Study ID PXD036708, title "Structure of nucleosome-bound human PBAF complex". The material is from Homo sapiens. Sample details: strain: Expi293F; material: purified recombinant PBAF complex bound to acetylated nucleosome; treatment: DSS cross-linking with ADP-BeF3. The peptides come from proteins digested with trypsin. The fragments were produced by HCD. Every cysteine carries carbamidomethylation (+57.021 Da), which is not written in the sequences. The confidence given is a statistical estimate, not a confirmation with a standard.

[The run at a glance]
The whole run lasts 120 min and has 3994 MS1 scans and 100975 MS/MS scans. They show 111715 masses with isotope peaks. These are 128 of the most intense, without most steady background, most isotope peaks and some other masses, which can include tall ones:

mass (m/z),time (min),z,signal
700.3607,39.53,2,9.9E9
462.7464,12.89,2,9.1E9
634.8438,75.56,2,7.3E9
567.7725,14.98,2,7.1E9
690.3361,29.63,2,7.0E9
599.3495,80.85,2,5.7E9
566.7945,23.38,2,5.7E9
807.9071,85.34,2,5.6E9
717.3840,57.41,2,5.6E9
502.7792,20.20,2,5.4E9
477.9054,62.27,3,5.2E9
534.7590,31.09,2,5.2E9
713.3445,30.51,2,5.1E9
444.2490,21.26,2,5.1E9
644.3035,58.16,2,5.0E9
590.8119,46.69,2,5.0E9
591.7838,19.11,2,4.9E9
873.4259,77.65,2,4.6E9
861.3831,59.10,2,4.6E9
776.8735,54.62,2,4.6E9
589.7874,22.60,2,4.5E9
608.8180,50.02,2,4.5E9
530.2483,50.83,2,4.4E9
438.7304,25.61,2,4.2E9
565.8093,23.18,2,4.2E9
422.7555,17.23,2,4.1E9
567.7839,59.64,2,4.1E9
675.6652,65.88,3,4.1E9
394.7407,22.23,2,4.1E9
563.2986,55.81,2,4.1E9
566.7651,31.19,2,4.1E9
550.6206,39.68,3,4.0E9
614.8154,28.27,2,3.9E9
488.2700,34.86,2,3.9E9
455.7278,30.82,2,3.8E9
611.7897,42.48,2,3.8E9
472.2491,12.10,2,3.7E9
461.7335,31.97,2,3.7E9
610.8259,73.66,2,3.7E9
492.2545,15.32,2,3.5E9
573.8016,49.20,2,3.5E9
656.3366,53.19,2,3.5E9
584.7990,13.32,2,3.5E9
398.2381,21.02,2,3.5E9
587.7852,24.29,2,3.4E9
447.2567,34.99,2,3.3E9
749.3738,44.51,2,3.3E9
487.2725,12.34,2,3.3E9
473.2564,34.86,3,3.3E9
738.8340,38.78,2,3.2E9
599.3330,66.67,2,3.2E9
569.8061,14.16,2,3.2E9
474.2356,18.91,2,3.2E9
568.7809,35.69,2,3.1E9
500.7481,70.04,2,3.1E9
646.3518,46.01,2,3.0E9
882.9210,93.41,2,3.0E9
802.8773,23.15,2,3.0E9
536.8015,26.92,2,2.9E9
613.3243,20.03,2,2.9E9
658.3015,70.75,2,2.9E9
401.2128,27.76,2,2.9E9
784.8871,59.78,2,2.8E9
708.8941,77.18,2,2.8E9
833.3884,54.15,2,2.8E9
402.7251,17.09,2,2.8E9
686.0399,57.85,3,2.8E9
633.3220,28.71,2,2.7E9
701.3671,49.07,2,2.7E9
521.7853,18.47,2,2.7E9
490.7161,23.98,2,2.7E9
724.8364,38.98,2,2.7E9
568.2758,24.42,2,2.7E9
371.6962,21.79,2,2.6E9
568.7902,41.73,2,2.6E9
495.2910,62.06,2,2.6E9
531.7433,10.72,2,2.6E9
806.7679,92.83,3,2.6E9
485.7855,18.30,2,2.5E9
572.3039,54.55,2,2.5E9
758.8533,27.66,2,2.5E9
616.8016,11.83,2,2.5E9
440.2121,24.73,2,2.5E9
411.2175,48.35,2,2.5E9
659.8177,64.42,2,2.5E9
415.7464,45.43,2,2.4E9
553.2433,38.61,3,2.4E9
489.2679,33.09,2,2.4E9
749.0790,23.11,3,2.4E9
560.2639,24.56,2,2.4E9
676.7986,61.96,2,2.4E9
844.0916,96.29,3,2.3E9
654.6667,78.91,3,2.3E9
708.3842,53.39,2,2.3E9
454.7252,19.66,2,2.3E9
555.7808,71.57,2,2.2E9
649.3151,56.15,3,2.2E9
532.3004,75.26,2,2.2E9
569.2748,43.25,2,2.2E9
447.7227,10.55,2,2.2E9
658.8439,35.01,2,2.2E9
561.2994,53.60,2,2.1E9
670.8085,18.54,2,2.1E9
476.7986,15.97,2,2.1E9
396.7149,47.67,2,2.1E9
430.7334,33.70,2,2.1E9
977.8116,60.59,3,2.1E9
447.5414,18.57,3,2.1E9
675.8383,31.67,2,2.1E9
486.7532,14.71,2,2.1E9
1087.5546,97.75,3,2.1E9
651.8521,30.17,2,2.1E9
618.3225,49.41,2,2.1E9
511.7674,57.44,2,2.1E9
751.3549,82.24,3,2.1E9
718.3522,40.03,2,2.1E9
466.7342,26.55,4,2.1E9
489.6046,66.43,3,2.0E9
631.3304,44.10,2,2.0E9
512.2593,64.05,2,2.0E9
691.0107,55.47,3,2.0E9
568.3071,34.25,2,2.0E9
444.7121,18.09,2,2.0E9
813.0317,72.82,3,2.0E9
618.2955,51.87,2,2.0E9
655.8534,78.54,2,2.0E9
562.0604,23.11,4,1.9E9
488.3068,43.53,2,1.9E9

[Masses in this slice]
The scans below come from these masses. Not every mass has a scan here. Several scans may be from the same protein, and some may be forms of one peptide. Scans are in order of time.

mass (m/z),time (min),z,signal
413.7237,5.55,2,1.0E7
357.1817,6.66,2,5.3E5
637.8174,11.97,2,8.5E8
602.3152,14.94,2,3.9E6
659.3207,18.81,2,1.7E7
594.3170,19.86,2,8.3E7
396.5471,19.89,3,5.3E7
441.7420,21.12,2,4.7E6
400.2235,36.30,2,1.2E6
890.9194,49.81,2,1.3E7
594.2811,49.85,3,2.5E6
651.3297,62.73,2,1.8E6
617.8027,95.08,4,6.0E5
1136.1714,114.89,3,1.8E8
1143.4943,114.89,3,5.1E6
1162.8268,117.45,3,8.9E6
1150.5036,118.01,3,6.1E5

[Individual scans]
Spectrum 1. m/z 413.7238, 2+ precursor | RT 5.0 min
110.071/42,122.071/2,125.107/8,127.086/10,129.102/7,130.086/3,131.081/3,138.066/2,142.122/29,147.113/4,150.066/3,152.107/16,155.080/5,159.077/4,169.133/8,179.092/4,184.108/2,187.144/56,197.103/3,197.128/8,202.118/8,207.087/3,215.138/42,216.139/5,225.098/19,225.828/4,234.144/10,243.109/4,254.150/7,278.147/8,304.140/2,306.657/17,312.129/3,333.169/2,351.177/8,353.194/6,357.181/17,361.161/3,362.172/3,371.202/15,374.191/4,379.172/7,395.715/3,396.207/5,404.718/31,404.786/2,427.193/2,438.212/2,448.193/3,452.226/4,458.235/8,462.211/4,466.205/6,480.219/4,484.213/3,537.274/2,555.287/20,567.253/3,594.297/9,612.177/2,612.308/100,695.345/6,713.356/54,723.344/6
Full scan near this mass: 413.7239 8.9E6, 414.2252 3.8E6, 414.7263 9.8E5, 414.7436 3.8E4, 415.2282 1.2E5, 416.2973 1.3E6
Peaks accounted for: 147.113 y1 +K; 234.144 y2 +S; 371.202 y3 +H; 458.235 y4 +S; 555.287 y5 +P; 278.147 y5^2; 612.308 y6 +G; 306.657 y6^2; 713.356 y7 +T; 357.181 y7^2; 215.138 b2 +LT; 129.102 y1-H2O; 130.086 y1-NH3; 353.194 y3-H2O; 537.274 y5-H2O; 594.297 y6-H2O; 695.345 y7-H2O; 197.128 b2-H2O; 254.150 b3-H2O; 187.144 a2; 404.718 prec-H2O^2; 127.086 internal-GP-CO; 131.081 internal-TG-CO; 155.080 internal-GP; 159.077 internal-TG; 197.103 internal-SH-CO; 207.087 internal-SH-H2O; 225.098 internal-SH; 312.129 internal-SHS; 379.172 internal-GPSH; 110.071 H immonium
Rank 1: LTGPSHSK
Probability correct: 99%

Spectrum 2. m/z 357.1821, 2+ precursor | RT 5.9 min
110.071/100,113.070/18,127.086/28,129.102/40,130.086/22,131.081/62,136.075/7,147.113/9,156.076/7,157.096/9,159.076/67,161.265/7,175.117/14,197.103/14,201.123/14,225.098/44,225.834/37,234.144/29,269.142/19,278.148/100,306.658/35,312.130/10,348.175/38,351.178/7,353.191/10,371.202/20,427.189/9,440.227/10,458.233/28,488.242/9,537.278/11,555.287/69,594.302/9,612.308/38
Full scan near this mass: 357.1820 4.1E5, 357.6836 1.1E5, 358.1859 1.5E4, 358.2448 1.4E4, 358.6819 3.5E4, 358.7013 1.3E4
Compared with scan 1, this peptide measures about 113.08 Da lighter. Recurring here: scan 1's y1, y2, y3, y4, y5, y5^2, y6 and y6^2.
Peaks accounted for: 147.113 y1 +K; 234.144 y2 +S; 371.202 y3 +H; 458.233 y4 +S; 555.287 y5 +P; 278.148 y5^2; 612.308 y6 +G; 306.658 y6^2; 159.076 b2 +TG; 129.102 y1-H2O; 130.086 y1-NH3; 353.191 y3-H2O; 440.227 y4-H2O; 537.278 y5-H2O; 269.142 y5-H2O^2; 594.302 y6-H2O; 131.081 a2; 348.175 prec-H2O^2; 197.103 internal-SH-CO; 225.098 internal-SH; 312.130 internal-SHS; 110.071 H immonium
Rank 1: TGPSHSK
Probability correct: 99%

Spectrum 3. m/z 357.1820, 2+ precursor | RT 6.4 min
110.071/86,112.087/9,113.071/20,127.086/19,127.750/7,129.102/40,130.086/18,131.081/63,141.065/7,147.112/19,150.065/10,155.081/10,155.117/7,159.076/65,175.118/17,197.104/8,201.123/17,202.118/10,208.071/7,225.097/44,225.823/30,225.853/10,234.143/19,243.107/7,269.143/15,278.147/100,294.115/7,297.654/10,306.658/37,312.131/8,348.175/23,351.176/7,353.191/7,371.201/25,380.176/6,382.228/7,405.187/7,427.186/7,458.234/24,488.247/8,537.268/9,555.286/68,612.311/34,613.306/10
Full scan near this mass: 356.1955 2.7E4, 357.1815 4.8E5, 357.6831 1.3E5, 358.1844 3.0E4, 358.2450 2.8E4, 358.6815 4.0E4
Same precursor as scan 2. Shared peaks include that scan's y1, y2, y3, y4, y5, y5^2, y6 and y6^2.
Peaks accounted for: 147.112 y1 +K; 234.143 y2 +S; 371.201 y3 +H; 458.234 y4 +S; 555.286 y5 +P; 278.147 y5^2; 612.311 y6 +G; 306.658 y6^2; 159.076 b2 +TG; 129.102 y1-H2O; 130.086 y1-NH3; 353.191 y3-H2O; 269.143 y5-H2O^2; 297.654 y6-H2O^2; 141.065 b2-H2O; 131.081 a2; 348.175 prec-H2O^2; 127.086 internal-GP-CO; 155.081 internal-GP; 197.104 internal-SH-CO; 225.097 internal-SH; 312.131 internal-SHS; 110.071 H immonium
Rank 1: TGPSHSK
Probability correct: 99%

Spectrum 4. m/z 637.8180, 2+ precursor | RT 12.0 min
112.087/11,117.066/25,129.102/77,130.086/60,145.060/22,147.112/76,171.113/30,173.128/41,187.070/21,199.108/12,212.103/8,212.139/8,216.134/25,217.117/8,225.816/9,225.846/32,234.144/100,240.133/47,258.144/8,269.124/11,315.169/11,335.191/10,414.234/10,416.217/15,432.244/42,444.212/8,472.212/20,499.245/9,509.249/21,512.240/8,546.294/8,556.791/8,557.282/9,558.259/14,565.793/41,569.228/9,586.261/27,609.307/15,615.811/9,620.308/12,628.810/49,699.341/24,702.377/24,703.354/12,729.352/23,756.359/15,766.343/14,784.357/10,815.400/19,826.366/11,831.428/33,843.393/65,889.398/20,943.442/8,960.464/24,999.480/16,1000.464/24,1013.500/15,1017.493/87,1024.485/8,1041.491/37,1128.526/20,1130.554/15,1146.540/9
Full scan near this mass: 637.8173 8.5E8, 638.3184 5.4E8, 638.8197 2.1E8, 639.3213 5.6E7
Peaks accounted for: 147.112 y1 +K; 234.144 y2 +S; 335.191 y3 +T; 432.244 y4 +P; 546.294 y5 +N; 831.428 y7 +ER; 416.217 y7^2; 960.464 y8 +E; 1017.493 y9 +G; 509.249 y9^2; 565.793 y10^2 +L; 609.307 y11^2 +S; 145.060 b2 +GS; 258.144 b3 +L; 315.169 b4 +G; 444.212 b5 +E; 729.352 b7 +ER; 843.393 b8 +N; 1041.491 b10 +PT; 1128.526 b11 +S; 129.102 y1-H2O; 130.086 y1-NH3; 216.134 y2-H2O; 217.117 y2-NH3; 414.234 y4-H2O; 943.442 y8-NH3; 999.480 y9-H2O; 1000.464 y9-NH3; 556.791 y10-H2O^2; 557.282 y10-NH3^2; 240.133 b3-H2O; 826.366 b8-NH3; 512.240 b10-H2O^2; 117.066 a2; 815.400 a8; 1013.500 a10; 628.810 prec-H2O^2; 171.113 internal-LG; 187.070 internal-GE; 199.108 internal-PT; 212.103 internal-NP; 472.212 internal-GEER; 112.087 R-NH3 immonium
Rank 1: GSLGEERNPTSK
Probability correct: 99%

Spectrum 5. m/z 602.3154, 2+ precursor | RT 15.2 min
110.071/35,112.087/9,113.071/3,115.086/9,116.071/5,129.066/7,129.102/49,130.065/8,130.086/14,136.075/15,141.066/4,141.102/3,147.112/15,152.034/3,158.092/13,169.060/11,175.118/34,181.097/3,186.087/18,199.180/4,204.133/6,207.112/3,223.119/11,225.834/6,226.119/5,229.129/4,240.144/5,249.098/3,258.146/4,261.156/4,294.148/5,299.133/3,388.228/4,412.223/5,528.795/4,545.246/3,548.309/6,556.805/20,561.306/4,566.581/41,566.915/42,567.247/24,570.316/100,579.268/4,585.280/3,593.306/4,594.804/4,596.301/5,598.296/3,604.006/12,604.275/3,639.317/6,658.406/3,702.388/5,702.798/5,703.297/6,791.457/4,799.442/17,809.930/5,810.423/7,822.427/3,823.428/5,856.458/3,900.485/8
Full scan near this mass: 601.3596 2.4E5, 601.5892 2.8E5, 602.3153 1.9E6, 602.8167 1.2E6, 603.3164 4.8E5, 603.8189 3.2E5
Peaks accounted for: 175.118 y1 +R; 388.228 y4 +AAA; 702.388 y7 +SNL; 799.442 y8 +P; 900.485 y9 +T; 528.795 y10^2 +R; 158.092 y1-NH3; 229.129 y2-NH3; 240.144 b2-CH4SO; 639.317 b6-CH4SO; 570.316 prec-CH4SO^2; 593.306 prec-H2O^2; 112.087 R-NH3 immonium
Rank 1: M(ox)RTPSNLAAAR
Probability correct: 90%

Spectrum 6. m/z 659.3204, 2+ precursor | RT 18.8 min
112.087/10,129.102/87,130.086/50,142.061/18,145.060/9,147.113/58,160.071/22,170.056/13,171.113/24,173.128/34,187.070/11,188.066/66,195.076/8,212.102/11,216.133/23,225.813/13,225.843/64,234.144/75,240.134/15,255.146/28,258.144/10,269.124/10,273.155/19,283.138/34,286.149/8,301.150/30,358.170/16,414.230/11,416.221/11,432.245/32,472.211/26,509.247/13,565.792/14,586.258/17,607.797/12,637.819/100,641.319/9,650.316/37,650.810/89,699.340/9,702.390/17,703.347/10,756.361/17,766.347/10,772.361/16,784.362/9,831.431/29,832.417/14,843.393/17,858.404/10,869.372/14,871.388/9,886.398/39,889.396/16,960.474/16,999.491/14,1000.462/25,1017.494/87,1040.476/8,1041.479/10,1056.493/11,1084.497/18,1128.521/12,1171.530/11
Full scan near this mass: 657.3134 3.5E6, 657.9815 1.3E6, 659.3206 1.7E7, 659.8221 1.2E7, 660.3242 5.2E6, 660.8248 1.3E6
Against scan 4, the neutral mass is about 43.00 Da heavier. Recurring here: scan 4's y2, y4, y7, y7^2, y8, y9, y9^2 and y10^2. Shifted by that mass: scan 4's b2 to 188.066, b3 to 301.150, b4 to 358.170, b7 to 772.361, b8 to 886.398.
Peaks accounted for: 147.113 y1 +K; 234.144 y2 +S; 432.245 y4 +PT; 702.390 y6 +RN; 831.431 y7 +E; 416.221 y7^2; 960.474 y8 +E; 1017.494 y9 +G; 509.247 y9^2; 565.792 y10^2 +L; 188.066 b2 +(carb)-GS; 301.150 b3 +L; 358.170 b4 +G; 772.361 b7 +EER; 886.398 b8 +N; 1084.497 b10 +PT; 1171.530 b11 +S; 129.102 y1-H2O; 130.086 y1-NH3; 216.133 y2-H2O; 414.230 y4-H2O; 999.491 y9-H2O; 1000.462 y9-NH3; 170.056 b2-H2O; 283.138 b3-H2O; 869.372 b8-NH3; 160.071 a2; 273.155 a3; 858.404 a8; 650.316 prec-H2O^2; 650.810 prec-NH3^2; 171.113 internal-LG; 187.070 internal-GE; 212.102 internal-NP; 240.134 internal-SLG-H2O; 258.144 internal-SLG; 286.149 internal-ER; 472.211 internal-GEER; 112.087 R-NH3 immonium
Rank 1: (carb)-GSLGEERNPTSK
Probability correct: 85%

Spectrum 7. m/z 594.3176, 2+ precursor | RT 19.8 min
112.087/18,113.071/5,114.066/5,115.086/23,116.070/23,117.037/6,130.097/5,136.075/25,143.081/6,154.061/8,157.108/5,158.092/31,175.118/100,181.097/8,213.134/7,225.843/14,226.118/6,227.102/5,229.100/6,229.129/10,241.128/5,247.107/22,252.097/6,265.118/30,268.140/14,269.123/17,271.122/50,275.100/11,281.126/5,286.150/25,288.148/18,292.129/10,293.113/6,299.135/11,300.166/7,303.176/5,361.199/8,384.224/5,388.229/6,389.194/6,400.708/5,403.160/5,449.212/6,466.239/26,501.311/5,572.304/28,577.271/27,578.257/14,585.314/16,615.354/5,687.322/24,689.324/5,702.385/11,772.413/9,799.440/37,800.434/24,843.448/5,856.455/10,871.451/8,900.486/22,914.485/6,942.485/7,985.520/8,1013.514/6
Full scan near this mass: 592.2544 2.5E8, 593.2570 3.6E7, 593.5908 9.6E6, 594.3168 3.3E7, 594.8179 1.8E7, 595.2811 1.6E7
Compared with scan 5, this peptide measures about 16.00 Da lighter. Shared peaks include scan 5's y1, y4, y7, y8 and y9.
Peaks accounted for: 175.118 y1 +R; 388.229 y4 +AAA; 501.311 y5 +L; 615.354 y6 +N; 702.385 y7 +S; 799.440 y8 +P; 900.486 y9 +T; 288.148 b2 +MR; 389.194 b3 +T; 687.322 b6 +PSN; 400.708 b7^2 +L; 871.451 b8 +A; 942.485 b9 +A; 1013.514 b10 +A; 157.108 y1-H2O; 158.092 y1-NH3; 229.129 y2-NH3; 300.166 y3-NH3; 271.122 b2-NH3; 361.199 a3; 843.448 a8; 914.485 a9; 985.520 a10; 585.314 prec-H2O^2; 115.086 internal-AA-CO; 143.081 internal-AA; 281.126 internal-PSN-H2O; 299.135 internal-PSN; 112.087 R-NH3 immonium
Rank 1: MRTPSNLAAAR
Probability correct: 99%

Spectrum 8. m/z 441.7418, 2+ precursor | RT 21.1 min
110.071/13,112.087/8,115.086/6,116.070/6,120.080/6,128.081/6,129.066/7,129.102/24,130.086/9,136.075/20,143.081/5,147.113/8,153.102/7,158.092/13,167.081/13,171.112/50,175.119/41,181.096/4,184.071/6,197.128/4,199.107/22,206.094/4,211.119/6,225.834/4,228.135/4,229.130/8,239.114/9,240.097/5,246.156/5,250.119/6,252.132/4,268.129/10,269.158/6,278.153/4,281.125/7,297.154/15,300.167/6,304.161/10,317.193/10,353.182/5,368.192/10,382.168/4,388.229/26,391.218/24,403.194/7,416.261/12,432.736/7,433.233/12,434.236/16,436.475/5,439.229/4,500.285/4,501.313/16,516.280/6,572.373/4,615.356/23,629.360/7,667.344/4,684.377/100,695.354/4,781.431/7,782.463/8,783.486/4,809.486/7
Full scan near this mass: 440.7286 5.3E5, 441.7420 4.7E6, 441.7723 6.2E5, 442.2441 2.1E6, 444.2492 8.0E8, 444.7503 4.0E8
Against scan 7, this peptide measures about 305.15 Da lighter. Shared peaks include that scan's y1, y4, y5 and y6. Shifted by that mass: that scan's b6 to 382.168 (b4 here).
Peaks accounted for: 175.119 y1 +R; 246.156 y2 +A; 317.193 y3 +A; 388.229 y4 +A; 501.313 y5 +L; 615.356 y6 +N; 684.377 y7 +S(-h2o); 781.431 y8 +P; 391.218 y8^2; 199.107 b2 +TP; 268.129 b3 +S(-h2o); 382.168 b4 +N; 158.092 y1-NH3; 229.130 y2-NH3; 300.167 y3-NH3; 667.344 y7-NH3; 181.096 b2-H2O; 250.119 b3-H2O; 171.112 a2; 432.736 prec-H2O^2; 433.233 prec-NH3^2; 115.086 internal-AA-CO; 143.081 internal-AA; 167.081 internal-PS(-h2o); 184.071 internal-S(-h2o)N; 228.135 internal-NL; 281.125 internal-PS(-h2o)N; 297.154 internal-S(-h2o)NL; 368.192 internal-S(-h2o)NLA; 112.087 R-NH3 immonium
Rank 1: TPS(-h2o)NLAAAR
Probability correct: 90%

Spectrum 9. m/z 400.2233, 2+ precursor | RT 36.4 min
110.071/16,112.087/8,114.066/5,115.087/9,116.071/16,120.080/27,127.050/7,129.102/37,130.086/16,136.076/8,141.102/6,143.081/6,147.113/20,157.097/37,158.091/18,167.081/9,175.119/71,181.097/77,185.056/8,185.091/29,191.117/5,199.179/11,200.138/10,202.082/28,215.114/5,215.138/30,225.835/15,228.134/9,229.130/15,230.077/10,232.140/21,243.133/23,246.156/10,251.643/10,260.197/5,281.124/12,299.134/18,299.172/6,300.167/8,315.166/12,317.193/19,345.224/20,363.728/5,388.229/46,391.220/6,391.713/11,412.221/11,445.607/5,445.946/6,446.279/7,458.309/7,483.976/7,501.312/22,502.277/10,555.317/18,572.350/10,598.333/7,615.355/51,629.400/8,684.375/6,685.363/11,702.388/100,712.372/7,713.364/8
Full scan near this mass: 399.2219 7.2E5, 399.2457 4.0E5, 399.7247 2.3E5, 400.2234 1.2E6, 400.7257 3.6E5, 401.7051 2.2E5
Against scan 7, this peptide measures about 388.19 Da lighter. The peaks in common include that scan's y1, y4, y5, y6 and y7. Moved by the same mass: that scan's b6 to 299.134 (b3 here).
Peaks accounted for: 175.119 y1 +R; 246.156 y2 +A; 317.193 y3 +A; 388.229 y4 +A; 501.312 y5 +L; 615.355 y6 +N; 702.388 y7 +S; 185.091 b2 +PS; 299.134 b3 +N; 412.221 b4 +L; 158.091 y1-NH3; 229.130 y2-NH3; 300.167 y3-NH3; 598.333 y6-NH3; 684.375 y7-H2O; 685.363 y7-NH3; 167.081 b2-H2O; 281.124 b3-H2O; 157.097 a2; 391.220 prec-H2O^2; 391.713 prec-NH3^2; 115.087 internal-AA-CO; 143.081 internal-AA; 200.138 internal-NL-CO; 202.082 internal-SN; 228.134 internal-NL; 299.172 internal-NLA; 315.166 internal-SNL; 112.087 R-NH3 immonium
Rank 1: PSNLAAAR
Probability correct: 99%

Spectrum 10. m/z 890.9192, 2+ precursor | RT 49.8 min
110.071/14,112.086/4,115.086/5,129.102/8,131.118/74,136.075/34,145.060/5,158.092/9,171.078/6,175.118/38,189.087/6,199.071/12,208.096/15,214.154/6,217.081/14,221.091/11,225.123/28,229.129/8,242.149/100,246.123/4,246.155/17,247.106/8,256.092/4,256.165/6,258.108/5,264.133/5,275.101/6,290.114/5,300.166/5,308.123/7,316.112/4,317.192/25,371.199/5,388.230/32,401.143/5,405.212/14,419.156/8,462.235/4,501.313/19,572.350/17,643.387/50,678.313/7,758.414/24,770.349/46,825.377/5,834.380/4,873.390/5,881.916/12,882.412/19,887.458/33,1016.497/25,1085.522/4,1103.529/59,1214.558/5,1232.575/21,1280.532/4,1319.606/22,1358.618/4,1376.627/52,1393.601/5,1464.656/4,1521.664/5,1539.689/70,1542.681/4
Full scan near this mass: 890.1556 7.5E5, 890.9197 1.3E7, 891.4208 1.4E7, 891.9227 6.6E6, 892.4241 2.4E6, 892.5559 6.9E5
Peaks accounted for: 175.118 y1 +R; 246.155 y2 +A; 317.192 y3 +A; 388.230 y4 +A; 501.313 y5 +L; 572.350 y6 +A; 643.387 y7 +A; 758.414 y8 +D; 887.458 y9 +E; 1016.497 y10 +E; 1103.529 y11 +S; 1232.575 y12 +E; 1319.606 y13 +S; 1376.627 y14 +G; 1539.689 y15 +Y; 770.349 y15^2; 834.380 y16^2 +Q; 242.149 b2 +LQ; 405.212 b3 +Y; 462.235 b4 +G; 678.313 b6 +SE; 1280.532 b12; 1393.601 b13 +L; 1464.656 b14 +A; 158.092 y1-NH3; 229.129 y2-NH3; 300.166 y3-NH3; 371.199 y4-NH3; 1085.522 y11-H2O; 1214.558 y12-H2O; 1358.618 y14-H2O; 825.377 y16-H2O^2; 225.123 b2-NH3; 214.154 a2; 881.916 prec-H2O^2; 882.412 prec-NH3^2; 145.060 internal-GS; 189.087 internal-SE-CO; 199.071 internal-SE-H2O; 217.081 internal-SE; 221.091 internal-YG; 256.165 internal-AAL; 258.108 internal-DAA; 290.114 internal-YGS-H2O; 308.123 internal-YGS; 316.112 internal-EDA; 112.086 R-NH3 immonium; 136.075 Y immonium
Rank 1: LQYGSESEEDAALAAAR
Probability correct: 99%

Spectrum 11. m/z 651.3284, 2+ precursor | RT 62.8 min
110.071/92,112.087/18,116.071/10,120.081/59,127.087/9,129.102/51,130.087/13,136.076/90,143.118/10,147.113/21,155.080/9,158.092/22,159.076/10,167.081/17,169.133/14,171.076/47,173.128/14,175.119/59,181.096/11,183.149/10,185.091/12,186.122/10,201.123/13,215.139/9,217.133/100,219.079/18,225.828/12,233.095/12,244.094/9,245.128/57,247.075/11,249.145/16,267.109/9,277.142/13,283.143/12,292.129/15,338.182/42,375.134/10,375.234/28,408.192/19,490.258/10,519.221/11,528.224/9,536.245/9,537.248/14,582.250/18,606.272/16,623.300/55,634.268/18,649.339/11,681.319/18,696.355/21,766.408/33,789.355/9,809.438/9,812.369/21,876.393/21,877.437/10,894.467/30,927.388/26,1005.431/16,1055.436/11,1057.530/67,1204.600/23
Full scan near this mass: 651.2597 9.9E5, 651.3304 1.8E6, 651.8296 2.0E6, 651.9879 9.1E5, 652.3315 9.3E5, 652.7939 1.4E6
Peaks accounted for: 175.119 y1 +R; 375.234 y3 +TV; 490.258 y4 +D; 766.408 y6 +LY; 894.467 y7 +Q; 1057.530 y8 +Y; 1204.600 y9 +F; 245.128 b2 +PF; 408.192 b3 +Y; 536.245 b4 +Q; 649.339 b5 +L; 158.092 y1-NH3; 877.437 y7-NH3; 519.221 b4-NH3; 217.133 a2; 173.128 internal-TV-CO; 201.123 internal-TV; 292.129 internal-YQ; 112.087 R-NH3 immonium; 120.081 F immonium; 136.076 Y immonium
Rank 1: PFYQLYDTVR
Probability correct: 99%

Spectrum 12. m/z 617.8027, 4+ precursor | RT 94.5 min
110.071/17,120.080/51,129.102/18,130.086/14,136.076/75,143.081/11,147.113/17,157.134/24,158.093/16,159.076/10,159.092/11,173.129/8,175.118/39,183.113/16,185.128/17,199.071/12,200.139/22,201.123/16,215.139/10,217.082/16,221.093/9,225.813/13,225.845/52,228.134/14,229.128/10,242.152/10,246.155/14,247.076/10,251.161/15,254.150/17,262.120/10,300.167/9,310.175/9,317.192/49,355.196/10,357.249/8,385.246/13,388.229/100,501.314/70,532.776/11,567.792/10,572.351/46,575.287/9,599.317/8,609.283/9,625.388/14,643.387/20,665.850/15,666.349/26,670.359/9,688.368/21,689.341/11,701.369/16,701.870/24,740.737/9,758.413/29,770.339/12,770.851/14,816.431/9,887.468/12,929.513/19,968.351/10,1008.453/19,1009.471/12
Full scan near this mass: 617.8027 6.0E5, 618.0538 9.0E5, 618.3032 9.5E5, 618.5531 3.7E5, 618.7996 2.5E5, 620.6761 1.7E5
Against scan 10, the neutral mass is about 687.36 Da heavier. The peaks in common include that scan's y1, y2, y3, y4, y5, y6, y7 and y8. Shifted by that mass: that scan's b2 to 929.513 (b9 here).
Peaks accounted for: 175.118 y1 +R; 246.155 y2 +A; 317.192 y3 +A; 388.229 y4 +A; 501.314 y5 +L; 251.161 y5^2; 572.351 y6 +A; 643.387 y7 +A; 758.413 y8 +D; 201.123 b2 +LS; 385.246 b4 +AI; 688.368 b7 +TMA; 929.513 b9 +LQ; 158.093 y1-NH3; 229.128 y2-NH3; 300.167 y3-NH3; 183.113 b2-H2O; 254.150 b3-H2O; 599.317 b6-H2O; 670.359 b7-H2O; 173.129 a2; 357.249 a4; 143.081 internal-AA; 157.134 internal-AI-CO; 159.076 internal-SA; 185.128 internal-AI; 199.071 internal-SE-H2O; 215.139 internal-IT; 217.082 internal-SE; 221.093 internal-YG; 242.152 internal-LQ; 136.076 Y immonium
Rank 1: LSAITMALQYGSESEEDAALAAAR
Probability correct: 99%

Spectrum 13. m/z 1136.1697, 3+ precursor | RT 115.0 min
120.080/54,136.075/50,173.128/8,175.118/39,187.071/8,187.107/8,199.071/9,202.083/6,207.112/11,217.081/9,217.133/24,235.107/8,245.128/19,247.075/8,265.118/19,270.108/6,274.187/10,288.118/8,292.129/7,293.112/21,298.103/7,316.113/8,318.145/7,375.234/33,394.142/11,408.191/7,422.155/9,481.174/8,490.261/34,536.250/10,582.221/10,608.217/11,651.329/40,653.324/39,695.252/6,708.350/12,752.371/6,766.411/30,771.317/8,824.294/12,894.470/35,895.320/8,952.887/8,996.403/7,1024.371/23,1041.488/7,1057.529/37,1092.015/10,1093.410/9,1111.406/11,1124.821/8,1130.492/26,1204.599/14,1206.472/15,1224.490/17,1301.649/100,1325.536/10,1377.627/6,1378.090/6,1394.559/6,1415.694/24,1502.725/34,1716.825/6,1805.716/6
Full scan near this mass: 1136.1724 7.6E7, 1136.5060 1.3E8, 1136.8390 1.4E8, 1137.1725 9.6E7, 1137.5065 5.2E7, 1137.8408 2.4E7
Relative to scan 11, the neutral mass is about 2104.85 Da heavier. Recurring here: that scan's y1, y3, y4, y6, y7, y8 and y9.
Peaks accounted for: 175.118 y1 +R; 274.187 y2 +V; 375.234 y3 +T; 490.261 y4 +D; 653.324 y5 +Y; 766.411 y6 +L; 894.470 y7 +Q; 1057.529 y8 +Y; 1204.599 y9 +F; 1301.649 y10 +P; 651.329 y10^2; 1415.694 y11 +N; 708.350 y11^2; 1502.725 y12 +S; 1716.825 y14 +DV; 1041.488 y17^2 +SFM; 1092.015 y18^2 +T; 293.112 b2 +YE; 422.155 b3 +E; 608.217 b5 +GE; 695.252 b6 +S; 824.294 b7 +E; 1024.371 b9 +AE; 1111.406 b10 +S; 1224.490 b11 +I; 1325.536 b12 +T; 1805.716 b16; 1206.472 b11-H2O; 1394.559 b13-H2O; 265.118 a2; 1130.492 prec-NH3^3; 187.071 internal-EG; 187.107 internal-VS; 199.071 internal-ES-H2O; 202.083 internal-SN; 207.112 internal-SF-CO; 217.081 internal-ES; 217.133 internal-PF-CO; 235.107 internal-SF; 245.128 internal-PF; 247.075 internal-MD; 270.108 internal-SEA-H2O; 288.118 internal-SEA; 292.129 internal-YQ; 298.103 internal-EEG-H2O; 316.113 internal-EEG; 394.142 internal-FMD; 408.191 internal-PFY; 481.174 internal-SFMD; 536.250 internal-PFYQ; 120.080 F immonium; 136.075 Y immonium
Rank 1: YEEGESEAESITSFMDVSNPFYQLYDTVR
Probability correct: 99%

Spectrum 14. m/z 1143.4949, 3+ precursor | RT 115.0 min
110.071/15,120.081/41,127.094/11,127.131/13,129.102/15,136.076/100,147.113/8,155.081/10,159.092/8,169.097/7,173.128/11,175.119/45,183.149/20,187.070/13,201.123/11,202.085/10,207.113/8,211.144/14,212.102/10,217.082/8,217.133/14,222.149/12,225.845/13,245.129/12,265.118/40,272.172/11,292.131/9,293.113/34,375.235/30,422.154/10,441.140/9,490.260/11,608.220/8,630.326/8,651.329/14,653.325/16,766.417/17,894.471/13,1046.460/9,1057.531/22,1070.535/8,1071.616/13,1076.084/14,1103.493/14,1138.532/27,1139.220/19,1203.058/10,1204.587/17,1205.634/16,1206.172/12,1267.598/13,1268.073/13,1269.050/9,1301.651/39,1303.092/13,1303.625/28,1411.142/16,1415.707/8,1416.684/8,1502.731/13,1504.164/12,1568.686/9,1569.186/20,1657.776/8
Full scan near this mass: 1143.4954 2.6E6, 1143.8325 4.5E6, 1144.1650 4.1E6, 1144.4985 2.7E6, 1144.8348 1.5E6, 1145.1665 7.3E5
Compared with scan 13, this peptide measures about 21.98 Da heavier. The peaks in common include scan 13's y6, y7, y8, y9, y10, y10^2, y11 and y12.
Peaks accounted for: 175.119 y1 +R; 375.235 y3 +TV; 490.260 y4 +D; 653.325 y5 +Y; 766.417 y6 +L; 894.471 y7 +Q; 1057.531 y8 +Y; 1204.587 y9 +F; 1301.651 y10 +P; 651.329 y10^2; 1415.707 y11 +N; 1502.731 y12 +S; 1203.058 y20^2; 1303.092 y22^2 +AE; 1411.142 y24^2 +SE; 1504.164 y26^2 +GE; 1568.686 y27^2 +E; 293.113 b2 +YE; 422.154 b3 +E; 608.220 b5 +GE; 265.118 a2; 173.128 internal-SI-CO; 187.070 internal-EG; 201.123 internal-SI; 212.102 internal-NP; 217.082 internal-ES; 217.133 internal-PF-CO; 245.129 internal-PF; 292.131 internal-YQ; 120.081 F immonium; 136.076 Y immonium; 1569.186 y27^2 13C
Rank 1: YEEGESEAESITSFMDVSNPFYQLYDTVR plus a sodium ion in place of a proton (+21.982 Da), site not determined
Probability correct: 90%

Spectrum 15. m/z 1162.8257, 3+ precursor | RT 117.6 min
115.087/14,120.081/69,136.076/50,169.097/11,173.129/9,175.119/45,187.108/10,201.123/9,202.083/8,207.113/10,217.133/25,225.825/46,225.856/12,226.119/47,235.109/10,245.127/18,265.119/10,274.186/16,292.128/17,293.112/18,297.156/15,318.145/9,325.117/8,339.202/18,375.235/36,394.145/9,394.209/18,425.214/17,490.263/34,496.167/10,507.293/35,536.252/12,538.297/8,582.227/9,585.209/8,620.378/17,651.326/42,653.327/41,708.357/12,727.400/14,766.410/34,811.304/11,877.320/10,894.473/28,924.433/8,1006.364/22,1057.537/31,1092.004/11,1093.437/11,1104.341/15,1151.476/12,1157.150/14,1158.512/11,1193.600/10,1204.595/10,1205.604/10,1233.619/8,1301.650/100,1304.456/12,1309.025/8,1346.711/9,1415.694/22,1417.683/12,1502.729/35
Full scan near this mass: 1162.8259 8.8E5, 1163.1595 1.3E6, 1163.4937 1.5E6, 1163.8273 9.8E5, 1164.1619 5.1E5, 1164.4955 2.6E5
Compared with scan 13, the neutral mass is about 79.97 Da heavier. Shared peaks include scan 13's y8, y9, y10, y10^2, y11, y11^2, y12 and y18^2. Shifted by that mass: that scan's b9 to 1104.341, b11 to 1304.456.
Peaks accounted for: 175.119 y1 +R; 274.186 y2 +V; 375.235 y3 +T; 490.263 y4 +D; 653.327 y5 +Y; 766.410 y6 +L; 894.473 y7 +Q; 1057.537 y8 +Y; 1204.595 y9 +F; 1301.650 y10 +P; 651.326 y10^2; 1415.694 y11 +N; 708.357 y11^2; 1502.729 y12 +S; 924.433 y15^2 +MDV; 1092.004 y18^2 +TSF; 293.112 b2 +YE; 1104.341 b9; 1304.456 b11 +SI; 877.320 b8-H3PO4; 1006.364 b9-H3PO4; 265.119 a2; 1157.150 prec-NH3^3; 169.097 internal-VS-H2O; 173.129 internal-SI-CO; 187.108 internal-VS; 201.123 internal-SI; 202.083 internal-SN; 207.113 internal-SF-CO; 217.133 internal-PF-CO; 235.109 internal-SF; 245.127 internal-PF; 292.128 internal-YQ; 394.145 internal-FMD; 536.252 internal-PFYQ; 120.081 F immonium; 136.076 Y immonium; 1205.604 y9 13C
Rank 1: YEEGES(ph)EAESITSFMDVSNPFYQLYDTVR
Probability correct: 90%

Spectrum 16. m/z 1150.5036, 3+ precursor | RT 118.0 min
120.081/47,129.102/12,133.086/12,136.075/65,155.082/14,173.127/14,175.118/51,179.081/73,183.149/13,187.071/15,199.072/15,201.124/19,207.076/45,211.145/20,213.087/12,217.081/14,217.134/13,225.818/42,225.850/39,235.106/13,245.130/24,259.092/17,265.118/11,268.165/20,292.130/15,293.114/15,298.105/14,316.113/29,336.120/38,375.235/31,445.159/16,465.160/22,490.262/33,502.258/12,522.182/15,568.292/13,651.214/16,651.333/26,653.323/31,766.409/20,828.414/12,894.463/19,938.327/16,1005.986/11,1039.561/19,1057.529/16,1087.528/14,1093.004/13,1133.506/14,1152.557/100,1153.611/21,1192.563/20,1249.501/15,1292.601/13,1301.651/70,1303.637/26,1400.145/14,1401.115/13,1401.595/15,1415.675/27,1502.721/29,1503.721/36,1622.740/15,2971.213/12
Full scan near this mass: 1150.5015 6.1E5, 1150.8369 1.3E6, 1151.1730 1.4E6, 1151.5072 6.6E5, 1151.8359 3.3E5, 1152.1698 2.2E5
Compared with scan 13, the neutral mass is about 43.00 Da heavier. Recurring here: scan 13's y5, y6, y7, y8, y10, y10^2, y11 and y12. Moved by the same mass: scan 13's b2 to 336.120, b3 to 465.160.
Peaks accounted for: 175.118 y1 +R; 375.235 y3 +TV; 490.262 y4 +D; 653.323 y5 +Y; 766.409 y6 +L; 894.463 y7 +Q; 1057.529 y8 +Y; 1301.651 y10 +PF; 651.333 y10^2; 1415.675 y11 +N; 1502.721 y12 +S; 1400.145 y24^2; 207.076 b1 +(carb)-Y; 336.120 b2 +E; 465.160 b3 +E; 522.182 b4 +G; 938.327 b8; 179.081 a1; 173.127 internal-SI-CO; 187.071 internal-EG; 199.072 internal-ES-H2O; 201.124 internal-SI; 217.081 internal-ES; 217.134 internal-PF-CO; 235.106 internal-SF; 245.130 internal-PF; 259.092 internal-EE; 292.130 internal-YQ; 298.105 internal-EEG-H2O; 316.113 internal-EEG; 445.159 internal-EEGE; 120.081 F immonium; 136.075 Y immonium; 1503.721 y12 13C
Rank 1: (carb)-YEEGESEAESITSFMDVSNPFYQLYDTVR
Probability correct: 90%

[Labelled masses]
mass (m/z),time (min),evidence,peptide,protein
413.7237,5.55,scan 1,LTGPSHSK,PBRM1
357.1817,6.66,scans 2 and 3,TGPSHSK,PBRM1
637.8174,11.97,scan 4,GSLGEERNPTSK,PBRM1
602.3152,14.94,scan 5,M(ox)RTPSNLAAAR,PBRM1
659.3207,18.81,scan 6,(carb)-GSLGEERNPTSK,PBRM1
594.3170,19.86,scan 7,MRTPSNLAAAR,PBRM1
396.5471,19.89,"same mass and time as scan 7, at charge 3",MRTPSNLAAAR,PBRM1
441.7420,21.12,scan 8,TPS(-h2o)NLAAAR,PBRM1
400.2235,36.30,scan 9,PSNLAAAR,PBRM1
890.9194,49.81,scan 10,LQYGSESEEDAALAAAR,PBRM1
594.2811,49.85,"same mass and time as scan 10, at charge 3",LQYGSESEEDAALAAAR,PBRM1
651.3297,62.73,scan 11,PFYQLYDTVR,PBRM1
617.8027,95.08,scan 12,LSAITMALQYGSESEEDAALAAAR,PBRM1
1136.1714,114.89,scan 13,YEEGESEAESITSFMDVSNPFYQLYDTVR,PBRM1
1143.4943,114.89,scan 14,"YEEGESEAESITSFMDVSNPFYQLYDTVR plus a sodium ion in place of a proton (+21.982 Da), site not determined",PBRM1
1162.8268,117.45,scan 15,YEEGES(ph)EAESITSFMDVSNPFYQLYDTVR,PBRM1
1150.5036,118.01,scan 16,(carb)-YEEGESEAESITSFMDVSNPFYQLYDTVR,PBRM1

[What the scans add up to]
- Scans 1, 2, 3, 4, 5, 6, 7, 8, 9, 10, 11, 12, 13, 14, 15 and 16: 10 peptides of Protein polybromo-1 (PBRM1, Q86U86). These scans cover residues 299-329 and 342-394 of its 1689 residues.